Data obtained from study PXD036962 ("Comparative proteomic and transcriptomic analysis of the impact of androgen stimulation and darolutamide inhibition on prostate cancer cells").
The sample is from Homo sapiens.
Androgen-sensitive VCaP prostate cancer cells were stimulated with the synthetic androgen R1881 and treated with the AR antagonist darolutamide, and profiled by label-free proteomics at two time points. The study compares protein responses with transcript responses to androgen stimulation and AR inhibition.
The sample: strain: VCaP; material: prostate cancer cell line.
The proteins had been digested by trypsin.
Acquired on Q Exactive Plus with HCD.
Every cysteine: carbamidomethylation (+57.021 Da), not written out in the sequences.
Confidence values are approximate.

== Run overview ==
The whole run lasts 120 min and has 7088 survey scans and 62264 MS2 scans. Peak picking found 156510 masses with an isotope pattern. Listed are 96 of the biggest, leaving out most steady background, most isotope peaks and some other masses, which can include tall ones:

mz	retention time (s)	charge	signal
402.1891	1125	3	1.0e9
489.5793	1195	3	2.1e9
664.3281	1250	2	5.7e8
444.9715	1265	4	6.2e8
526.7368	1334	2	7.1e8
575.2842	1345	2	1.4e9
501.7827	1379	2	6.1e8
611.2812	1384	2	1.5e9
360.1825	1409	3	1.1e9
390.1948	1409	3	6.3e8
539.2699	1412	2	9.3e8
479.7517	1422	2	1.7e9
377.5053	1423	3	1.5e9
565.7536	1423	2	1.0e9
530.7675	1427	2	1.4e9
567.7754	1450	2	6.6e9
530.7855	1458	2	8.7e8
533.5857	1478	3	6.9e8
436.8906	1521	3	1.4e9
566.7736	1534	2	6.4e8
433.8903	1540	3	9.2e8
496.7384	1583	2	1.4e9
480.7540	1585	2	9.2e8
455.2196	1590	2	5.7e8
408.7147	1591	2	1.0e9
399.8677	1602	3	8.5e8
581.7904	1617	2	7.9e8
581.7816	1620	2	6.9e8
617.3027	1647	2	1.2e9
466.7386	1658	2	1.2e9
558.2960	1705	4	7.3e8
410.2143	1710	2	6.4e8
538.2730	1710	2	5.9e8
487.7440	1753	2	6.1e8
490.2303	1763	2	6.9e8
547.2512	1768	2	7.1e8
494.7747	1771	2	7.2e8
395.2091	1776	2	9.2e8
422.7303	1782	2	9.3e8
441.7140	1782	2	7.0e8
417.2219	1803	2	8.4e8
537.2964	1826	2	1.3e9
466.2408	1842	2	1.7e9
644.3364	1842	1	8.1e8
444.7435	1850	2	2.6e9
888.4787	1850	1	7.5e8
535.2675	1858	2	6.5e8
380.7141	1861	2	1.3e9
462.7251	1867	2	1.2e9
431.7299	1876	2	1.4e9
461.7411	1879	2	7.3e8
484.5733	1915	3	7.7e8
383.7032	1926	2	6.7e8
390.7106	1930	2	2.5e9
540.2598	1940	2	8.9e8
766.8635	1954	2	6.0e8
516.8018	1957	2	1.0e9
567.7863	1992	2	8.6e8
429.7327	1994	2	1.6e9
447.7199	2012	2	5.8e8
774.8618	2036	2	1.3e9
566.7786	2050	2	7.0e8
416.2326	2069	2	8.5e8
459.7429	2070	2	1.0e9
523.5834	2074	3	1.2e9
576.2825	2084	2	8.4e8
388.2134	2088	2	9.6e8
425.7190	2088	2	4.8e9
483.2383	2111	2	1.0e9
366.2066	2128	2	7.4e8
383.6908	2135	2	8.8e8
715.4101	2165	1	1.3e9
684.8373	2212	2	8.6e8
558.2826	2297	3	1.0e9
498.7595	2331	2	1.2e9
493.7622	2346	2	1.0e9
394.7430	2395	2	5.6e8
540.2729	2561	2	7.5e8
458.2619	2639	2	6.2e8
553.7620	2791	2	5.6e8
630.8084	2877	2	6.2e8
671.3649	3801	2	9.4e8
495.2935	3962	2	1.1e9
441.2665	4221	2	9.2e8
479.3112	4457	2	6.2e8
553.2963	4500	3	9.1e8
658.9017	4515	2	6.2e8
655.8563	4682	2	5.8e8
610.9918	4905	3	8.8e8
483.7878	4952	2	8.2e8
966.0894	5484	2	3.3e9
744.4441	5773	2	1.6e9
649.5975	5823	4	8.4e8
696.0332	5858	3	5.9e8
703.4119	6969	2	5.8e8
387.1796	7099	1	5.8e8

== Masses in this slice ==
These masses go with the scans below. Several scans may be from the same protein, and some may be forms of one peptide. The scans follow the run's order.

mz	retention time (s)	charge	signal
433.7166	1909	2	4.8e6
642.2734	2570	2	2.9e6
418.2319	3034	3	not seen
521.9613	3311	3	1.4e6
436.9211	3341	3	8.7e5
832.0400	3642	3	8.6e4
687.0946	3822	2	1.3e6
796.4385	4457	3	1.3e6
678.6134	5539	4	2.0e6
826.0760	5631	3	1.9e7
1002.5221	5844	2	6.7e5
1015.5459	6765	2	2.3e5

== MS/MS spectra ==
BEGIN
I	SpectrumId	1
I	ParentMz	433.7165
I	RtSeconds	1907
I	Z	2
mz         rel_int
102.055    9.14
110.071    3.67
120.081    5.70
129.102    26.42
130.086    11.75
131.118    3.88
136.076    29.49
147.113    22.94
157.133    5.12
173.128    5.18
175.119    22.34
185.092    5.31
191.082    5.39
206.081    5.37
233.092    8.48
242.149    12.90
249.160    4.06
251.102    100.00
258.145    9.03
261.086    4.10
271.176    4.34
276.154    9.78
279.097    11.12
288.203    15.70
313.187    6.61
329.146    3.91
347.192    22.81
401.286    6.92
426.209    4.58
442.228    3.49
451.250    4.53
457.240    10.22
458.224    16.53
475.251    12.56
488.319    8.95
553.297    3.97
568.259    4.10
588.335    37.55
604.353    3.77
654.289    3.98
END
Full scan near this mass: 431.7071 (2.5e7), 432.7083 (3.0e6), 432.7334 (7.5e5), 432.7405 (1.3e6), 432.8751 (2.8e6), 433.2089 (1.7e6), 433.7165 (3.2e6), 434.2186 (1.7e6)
Fragment ions: 147.113 (y1), 276.154 (y2), 347.192 (y3), 475.251 (y4), 588.335 (y5), 279.097 (b2), 129.102 (y1-18), 130.086 (y1-17), 258.145 (y2-18), 457.240 (y4-18), 458.224 (y4-17), 261.086 (b2-18), 251.102 (a2), 242.149 (int. LQ), 313.187 (int. LQA), 329.146 (int. QAE), 442.228 (int. LQAE), 102.055 (immonium E), 136.076 (immonium Y)
Best hit: DYLQAEK (99%)

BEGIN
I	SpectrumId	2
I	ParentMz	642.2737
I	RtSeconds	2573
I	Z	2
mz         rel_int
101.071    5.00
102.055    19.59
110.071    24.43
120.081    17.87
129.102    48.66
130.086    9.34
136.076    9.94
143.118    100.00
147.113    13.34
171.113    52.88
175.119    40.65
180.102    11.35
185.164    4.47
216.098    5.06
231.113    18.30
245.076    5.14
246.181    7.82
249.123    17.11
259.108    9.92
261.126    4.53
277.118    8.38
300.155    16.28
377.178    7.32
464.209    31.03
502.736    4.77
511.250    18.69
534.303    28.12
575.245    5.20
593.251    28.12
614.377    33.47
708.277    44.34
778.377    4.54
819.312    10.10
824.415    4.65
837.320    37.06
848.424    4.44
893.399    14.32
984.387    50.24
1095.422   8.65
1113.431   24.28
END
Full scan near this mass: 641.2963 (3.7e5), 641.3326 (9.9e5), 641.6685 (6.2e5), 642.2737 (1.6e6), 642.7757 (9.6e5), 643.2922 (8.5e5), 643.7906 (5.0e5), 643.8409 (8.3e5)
Fragment ions: 175.119 (y1), 377.178 (y3), 464.209 (y4), 593.251 (y5), 708.277 (y6), 837.320 (y7), 984.387 (y8), 1113.431 (y9), 171.113 (b2), 300.155 (b3), 575.245 (y5-18), 819.312 (y7-18), 1095.422 (y9-18), 143.118 (a2), 245.076 (int. ED), 249.123 (int. EF-28), 259.108 (int. EF-18), 277.118 (int. EF), 102.055 (immonium E), 120.081 (immonium F)
Best hit: GIEFEDESSDR (99%)

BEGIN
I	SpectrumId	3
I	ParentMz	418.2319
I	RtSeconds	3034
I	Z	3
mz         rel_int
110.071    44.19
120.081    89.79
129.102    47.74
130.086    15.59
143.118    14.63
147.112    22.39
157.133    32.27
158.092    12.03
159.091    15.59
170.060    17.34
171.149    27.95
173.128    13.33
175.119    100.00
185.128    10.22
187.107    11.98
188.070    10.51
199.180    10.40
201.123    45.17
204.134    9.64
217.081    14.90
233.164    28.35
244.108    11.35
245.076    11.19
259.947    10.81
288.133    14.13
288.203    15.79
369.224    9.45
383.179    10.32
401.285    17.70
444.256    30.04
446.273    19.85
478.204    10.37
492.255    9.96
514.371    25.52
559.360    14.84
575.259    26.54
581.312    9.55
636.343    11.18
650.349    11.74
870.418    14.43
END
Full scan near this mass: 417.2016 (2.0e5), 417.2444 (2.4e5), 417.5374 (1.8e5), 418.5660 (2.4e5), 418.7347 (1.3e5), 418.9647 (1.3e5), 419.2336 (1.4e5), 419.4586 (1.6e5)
Fragment ions: 175.119 (y1), 444.256 (y4), 581.312 (y5), 870.418 (y7), 492.255 (y8^2+), 158.092 (y1-17), 129.102 (a2), 110.071 (immonium H), 159.091 (immonium W)
Best hit: VGIIAW[Dioxidation]HPTAR (90%)

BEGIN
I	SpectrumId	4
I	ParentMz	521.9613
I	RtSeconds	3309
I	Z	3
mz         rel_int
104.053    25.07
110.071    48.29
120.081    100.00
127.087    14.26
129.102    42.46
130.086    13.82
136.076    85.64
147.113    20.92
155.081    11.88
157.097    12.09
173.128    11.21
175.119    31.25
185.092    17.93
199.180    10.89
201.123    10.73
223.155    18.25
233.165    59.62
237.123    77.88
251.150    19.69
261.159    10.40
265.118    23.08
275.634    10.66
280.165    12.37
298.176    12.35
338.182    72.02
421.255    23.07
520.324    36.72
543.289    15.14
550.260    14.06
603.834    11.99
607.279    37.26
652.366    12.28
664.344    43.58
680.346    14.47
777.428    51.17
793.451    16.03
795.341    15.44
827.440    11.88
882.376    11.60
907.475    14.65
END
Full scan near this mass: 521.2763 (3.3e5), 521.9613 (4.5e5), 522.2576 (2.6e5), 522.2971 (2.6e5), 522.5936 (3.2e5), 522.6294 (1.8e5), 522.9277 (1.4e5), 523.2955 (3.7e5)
Fragment ions: 147.113 (y1), 543.289 (y5), 680.346 (y6), 907.475 (y8), 603.834 (y11^2+), 652.366 (y12^2+), 261.159 (b2), 129.102 (y1-18), 130.086 (y1-17), 233.165 (a2), 280.165 (int. LPS-18), 298.176 (int. LPS), 110.071 (immonium H), 120.081 (immonium F)
Best hit: FLPSLVNLHSAHTK (90%)
Another precursor seems to contribute: HIGLVYSGMGPDYR/3 at m/z 522.26, with 175.119 (y1), 251.150 (b2), 338.182 (y2), 421.255 (b4), 520.324 (b5), 550.260 (y4), 607.279 (y5), 795.341 (y7), 827.440 (b8), 882.376 (y8)

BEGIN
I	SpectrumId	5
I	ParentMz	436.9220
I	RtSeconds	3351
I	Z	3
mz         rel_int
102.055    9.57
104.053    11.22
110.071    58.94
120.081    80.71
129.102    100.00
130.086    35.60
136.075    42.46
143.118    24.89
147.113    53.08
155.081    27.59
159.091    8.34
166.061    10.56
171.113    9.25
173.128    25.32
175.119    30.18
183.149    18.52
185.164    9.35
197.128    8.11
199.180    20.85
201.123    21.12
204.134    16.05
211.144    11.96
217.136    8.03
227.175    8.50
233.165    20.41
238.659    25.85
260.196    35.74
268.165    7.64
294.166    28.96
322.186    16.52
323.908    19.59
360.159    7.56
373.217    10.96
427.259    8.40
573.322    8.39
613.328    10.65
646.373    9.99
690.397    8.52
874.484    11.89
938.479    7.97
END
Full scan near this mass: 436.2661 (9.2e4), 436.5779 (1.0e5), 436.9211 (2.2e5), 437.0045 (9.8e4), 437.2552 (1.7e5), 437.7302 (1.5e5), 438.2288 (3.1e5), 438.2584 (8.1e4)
Fragment ions: 147.113 (y1), 260.196 (y2), 294.166 (b2), 690.397 (b6), 129.102 (y1-18), 130.086 (y1-17), 573.322 (b5-18), 360.159 (int. MLD), 104.053 (immonium M), 110.071 (immonium H)
Best hit: RHPLSVMLDLK (90%)

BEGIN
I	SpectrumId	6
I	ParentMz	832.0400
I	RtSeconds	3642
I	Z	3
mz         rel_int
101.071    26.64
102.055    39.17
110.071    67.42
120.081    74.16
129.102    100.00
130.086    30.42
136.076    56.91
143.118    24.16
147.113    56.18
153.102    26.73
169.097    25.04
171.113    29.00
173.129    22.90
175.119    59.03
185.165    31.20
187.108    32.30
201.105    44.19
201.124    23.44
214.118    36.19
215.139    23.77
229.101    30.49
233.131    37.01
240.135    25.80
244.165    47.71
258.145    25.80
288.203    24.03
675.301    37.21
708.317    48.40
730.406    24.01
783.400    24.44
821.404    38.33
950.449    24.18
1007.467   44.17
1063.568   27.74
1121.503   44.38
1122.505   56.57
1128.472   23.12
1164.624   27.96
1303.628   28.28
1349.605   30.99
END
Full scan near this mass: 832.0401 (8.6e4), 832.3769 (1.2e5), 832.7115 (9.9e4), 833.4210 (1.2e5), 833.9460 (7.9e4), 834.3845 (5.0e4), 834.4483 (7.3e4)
Fragment ions: 147.113 (y1), 708.317 (y6), 821.404 (y7), 950.449 (y8), 1007.467 (y9), 1121.503 (y10), 1349.605 (y12), 675.301 (y12^2+), 129.102 (y1-18), 130.086 (y1-17), 1128.472 (b10-17), 101.071 (a1), 102.055 (immonium E), 1122.505 (y10 iso1)
Best hit: QDGEKESELEPMNGEIMDDSLK (90%)

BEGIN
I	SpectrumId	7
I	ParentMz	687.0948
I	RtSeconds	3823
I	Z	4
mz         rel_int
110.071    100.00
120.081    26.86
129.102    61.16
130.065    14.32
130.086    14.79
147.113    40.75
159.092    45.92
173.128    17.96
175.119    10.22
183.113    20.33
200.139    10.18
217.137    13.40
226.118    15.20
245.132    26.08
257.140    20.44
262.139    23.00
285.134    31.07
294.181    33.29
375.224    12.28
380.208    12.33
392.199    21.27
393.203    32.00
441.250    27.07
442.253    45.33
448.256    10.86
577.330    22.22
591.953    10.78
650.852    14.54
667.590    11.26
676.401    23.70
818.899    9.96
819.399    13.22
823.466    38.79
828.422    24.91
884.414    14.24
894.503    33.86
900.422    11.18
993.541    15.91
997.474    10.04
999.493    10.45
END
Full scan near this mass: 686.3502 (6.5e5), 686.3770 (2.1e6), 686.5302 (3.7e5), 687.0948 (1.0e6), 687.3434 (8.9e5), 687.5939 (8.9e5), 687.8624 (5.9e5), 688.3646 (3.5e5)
Fragment ions: no ion series assigned
Best hit: unknown

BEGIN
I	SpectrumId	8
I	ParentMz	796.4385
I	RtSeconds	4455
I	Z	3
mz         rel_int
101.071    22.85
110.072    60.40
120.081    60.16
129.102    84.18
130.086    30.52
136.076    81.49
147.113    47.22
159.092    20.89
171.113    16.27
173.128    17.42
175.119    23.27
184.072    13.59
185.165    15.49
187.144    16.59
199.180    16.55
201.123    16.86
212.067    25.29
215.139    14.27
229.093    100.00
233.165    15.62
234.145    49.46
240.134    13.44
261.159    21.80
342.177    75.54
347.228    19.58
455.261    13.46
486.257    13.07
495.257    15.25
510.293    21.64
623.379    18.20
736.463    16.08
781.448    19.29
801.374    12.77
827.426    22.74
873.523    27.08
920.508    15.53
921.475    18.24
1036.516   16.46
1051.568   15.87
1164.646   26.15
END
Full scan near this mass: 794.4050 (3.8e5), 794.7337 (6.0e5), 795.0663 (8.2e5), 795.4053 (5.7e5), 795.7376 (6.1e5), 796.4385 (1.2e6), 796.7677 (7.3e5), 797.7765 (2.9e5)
Fragment ions: 147.113 (y1), 234.145 (y2), 347.228 (y3), 510.293 (y4), 623.379 (y5), 736.463 (y6), 873.523 (y7), 1164.646 (y9), 229.093 (b2), 342.177 (b3), 455.261 (b4), 827.426 (b7), 129.102 (y1-18), 130.086 (y1-17), 212.067 (b2-17), 173.128 (int. SL-28), 201.123 (int. SL), 486.257 (int. IEKD), 101.071 (immonium Q), 110.072 (immonium H), 136.076 (immonium Y)
Best hit: NNLIEKDPSLVYQHLLYLSK (99%)

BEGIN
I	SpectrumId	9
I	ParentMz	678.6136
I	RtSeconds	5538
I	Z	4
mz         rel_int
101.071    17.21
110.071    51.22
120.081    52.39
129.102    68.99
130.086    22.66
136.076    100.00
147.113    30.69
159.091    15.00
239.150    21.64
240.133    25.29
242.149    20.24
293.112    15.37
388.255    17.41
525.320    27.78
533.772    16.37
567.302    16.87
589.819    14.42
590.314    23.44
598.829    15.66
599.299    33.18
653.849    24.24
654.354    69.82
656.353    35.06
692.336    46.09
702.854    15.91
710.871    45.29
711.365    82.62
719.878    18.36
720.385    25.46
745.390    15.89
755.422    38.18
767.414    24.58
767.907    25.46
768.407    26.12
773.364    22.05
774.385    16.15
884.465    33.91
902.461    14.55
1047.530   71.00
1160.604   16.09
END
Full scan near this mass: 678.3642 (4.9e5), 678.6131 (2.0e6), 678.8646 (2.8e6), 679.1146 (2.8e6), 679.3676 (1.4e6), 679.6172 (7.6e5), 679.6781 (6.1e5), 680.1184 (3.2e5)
Fragment ions: 147.113 (y1), 388.255 (y3), 525.320 (y4), 656.353 (y5), 755.422 (y6), 884.465 (y7), 1047.530 (y8), 1160.604 (y9), 598.829 (b10^2+), 719.878 (b12^2+), 129.102 (y1-18), 130.086 (y1-17), 239.150 (b2-18), 240.133 (b2-17), 120.081 (b2-18^2+), 533.772 (b9-17^2+), 589.819 (b10-18^2+), 590.314 (b10-17^2+), 653.849 (b11-18^2+), 710.871 (b12-18^2+), 711.365 (b12-17^2+), 767.414 (b13-18^2+), 767.907 (b13-17^2+), 101.071 (a1), 242.149 (int. LQ), 293.112 (int. YE), 110.071 (immonium H), 136.076 (immonium Y), 720.385 (b12^2+ iso1), 768.407 (b13-17^2+ iso1)
Best hit: QKVDAYHLQLQNLLYEVMHLQK (90%)

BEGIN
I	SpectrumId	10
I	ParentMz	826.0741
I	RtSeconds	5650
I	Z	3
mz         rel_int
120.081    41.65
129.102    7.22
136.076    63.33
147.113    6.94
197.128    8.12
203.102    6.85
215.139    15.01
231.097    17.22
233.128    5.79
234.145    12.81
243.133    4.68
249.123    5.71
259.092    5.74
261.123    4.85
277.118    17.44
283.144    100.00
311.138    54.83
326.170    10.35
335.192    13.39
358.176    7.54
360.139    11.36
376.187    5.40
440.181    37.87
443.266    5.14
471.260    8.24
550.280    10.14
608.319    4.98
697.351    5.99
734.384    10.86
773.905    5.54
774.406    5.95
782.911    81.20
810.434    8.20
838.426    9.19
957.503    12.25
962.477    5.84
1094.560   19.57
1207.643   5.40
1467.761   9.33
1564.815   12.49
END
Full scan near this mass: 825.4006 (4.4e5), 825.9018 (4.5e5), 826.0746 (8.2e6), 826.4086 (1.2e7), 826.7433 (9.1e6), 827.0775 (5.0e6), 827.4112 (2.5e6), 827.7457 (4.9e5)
Fragment ions: 147.113 (y1), 234.145 (y2), 335.192 (y3), 697.351 (y6), 810.434 (y7), 957.503 (y8), 1094.560 (y9), 1207.643 (y10), 1467.761 (y12), 734.384 (y12^2+), 1564.815 (y13), 782.911 (y13^2+), 962.477 (y16^2+), 311.138 (b2), 440.181 (b3), 129.102 (y1-18), 773.905 (y13-18^2+), 838.426 (y14-18^2+), 283.144 (a2), 197.128 (int. IT-18), 203.102 (int. TE-28), 215.139 (int. IT), 231.097 (int. TE), 233.128 (int. PY-28), 243.133 (int. EI), 249.123 (int. TF), 259.092 (int. EE), 261.123 (int. PY), 277.118 (int. FE), 358.176 (int. PPY), 360.139 (int. TEE), 471.260 (int. PPYI), 608.319 (int. PPYIH), 120.081 (immonium F), 136.076 (immonium Y), 774.406 (y13-18^2+ iso1)
Best hit: YFEITEEPPYIHFLNTFTSK (99%)

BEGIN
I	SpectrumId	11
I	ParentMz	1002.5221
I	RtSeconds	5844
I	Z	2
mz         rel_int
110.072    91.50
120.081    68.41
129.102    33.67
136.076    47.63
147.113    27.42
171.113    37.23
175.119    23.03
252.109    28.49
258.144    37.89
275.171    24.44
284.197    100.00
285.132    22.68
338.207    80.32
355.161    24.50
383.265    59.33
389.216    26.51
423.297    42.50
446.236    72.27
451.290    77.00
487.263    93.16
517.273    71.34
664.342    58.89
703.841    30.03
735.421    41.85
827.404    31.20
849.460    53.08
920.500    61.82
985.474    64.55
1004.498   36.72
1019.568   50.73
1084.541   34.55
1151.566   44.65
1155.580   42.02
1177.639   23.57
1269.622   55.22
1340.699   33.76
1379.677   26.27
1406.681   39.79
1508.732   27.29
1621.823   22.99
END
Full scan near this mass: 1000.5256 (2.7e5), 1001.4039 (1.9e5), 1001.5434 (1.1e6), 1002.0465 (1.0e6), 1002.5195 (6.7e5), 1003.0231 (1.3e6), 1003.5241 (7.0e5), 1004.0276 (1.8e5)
Fragment ions: 147.113 (y1), 275.171 (y2), 389.216 (y3), 446.236 (y4), 517.273 (y5), 664.342 (y6), 827.404 (y7), 985.474 (y9), 1084.541 (y10), 1155.580 (y11), 1269.622 (y12), 1406.681 (y13), 703.841 (y13^2+), 338.207 (b3), 451.290 (b4), 735.421 (b6), 849.460 (b7), 920.500 (b8), 1019.568 (b9), 1177.639 (b11), 1340.699 (b12), 129.102 (y1-18), 258.144 (y2-17), 423.297 (a4), 171.113 (int. AV), 252.109 (int. HN), 285.132 (int. FH), 110.072 (immonium H), 120.081 (immonium F), 136.076 (immonium Y)
Best hit: [Gln->pyro-Glu]-QLLLFHNAVSAYFAGNQK (99%)

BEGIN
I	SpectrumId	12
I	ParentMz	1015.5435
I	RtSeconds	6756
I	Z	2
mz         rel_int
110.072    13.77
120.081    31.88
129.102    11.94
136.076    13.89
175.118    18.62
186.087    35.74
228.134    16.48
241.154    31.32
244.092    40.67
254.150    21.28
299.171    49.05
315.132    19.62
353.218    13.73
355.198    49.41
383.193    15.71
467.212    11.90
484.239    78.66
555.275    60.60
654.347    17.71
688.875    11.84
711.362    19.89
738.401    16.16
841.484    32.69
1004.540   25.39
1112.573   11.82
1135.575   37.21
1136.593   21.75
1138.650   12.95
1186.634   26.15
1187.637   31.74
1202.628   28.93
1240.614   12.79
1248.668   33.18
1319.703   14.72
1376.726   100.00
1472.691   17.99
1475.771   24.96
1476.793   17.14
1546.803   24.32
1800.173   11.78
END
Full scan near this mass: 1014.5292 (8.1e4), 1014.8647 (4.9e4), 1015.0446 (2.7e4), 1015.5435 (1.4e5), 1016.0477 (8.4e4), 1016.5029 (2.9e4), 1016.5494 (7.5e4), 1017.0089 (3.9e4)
Fragment ions: 175.118 (y1), 841.484 (y7), 1004.540 (y8), 1135.575 (y9), 1248.668 (y10), 1319.703 (y11), 1376.726 (y12), 688.875 (y12^2+), 1475.771 (y13), 738.401 (y13^2+), 1546.803 (y14), 241.154 (b2), 355.198 (b3), 484.239 (b4), 555.275 (b5), 654.347 (b6), 711.362 (b7), 467.212 (b4-17), 228.134 (int. LN), 244.092 (int. NE), 299.171 (int. AVGA), 110.072 (immonium H), 136.076 (immonium Y)
Best hit: [Formyl]-VLNEAVGALMYHTITLTR (90%)

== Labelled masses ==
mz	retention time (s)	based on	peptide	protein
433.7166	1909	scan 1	DYLQAEK	SKIC3
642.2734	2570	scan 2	GIEFEDESSDR	FAM169A
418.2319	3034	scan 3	VGIIAW[Dioxidation]HPTAR	CORO1B
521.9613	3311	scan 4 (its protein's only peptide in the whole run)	FLPSLVNLHSAHTK	KICS2 (rests on one peptide)
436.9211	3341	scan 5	RHPLSVMLDLK	THOC5
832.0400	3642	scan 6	QDGEKESELEPMNGEIMDDSLK	FAM169A
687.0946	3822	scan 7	not assigned	-
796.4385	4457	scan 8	NNLIEKDPSLVYQHLLYLSK	SPAG1
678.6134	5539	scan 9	QKVDAYHLQLQNLLYEVMHLQK	THOC5
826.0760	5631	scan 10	YFEITEEPPYIHFLNTFTSK	CORO1B
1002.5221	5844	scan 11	[Gln->pyro-Glu]-QLLLFHNAVSAYFAGNQK	ARFIP2
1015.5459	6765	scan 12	[Formyl]-VLNEAVGALMYHTITLTR	CTBP1

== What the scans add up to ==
- Scans 2 and 6: 2 peptides of Soluble lamin-associated protein of 75 kDa (FAM169A, Q9Y6X4). These scans cover residues 391-401 and 416-437 of its 670 residues.
- Scans 3 and 10: 2 peptides of Coronin-1B (CORO1B, Q9BR76). These scans cover residues 135-145 and 294-313 of its 489 residues.
- Scans 5 and 9: 2 peptides of THO complex subunit 5 (THOC5, Q13769). These scans cover residues 121-142 and 343-353 of its 683 residues.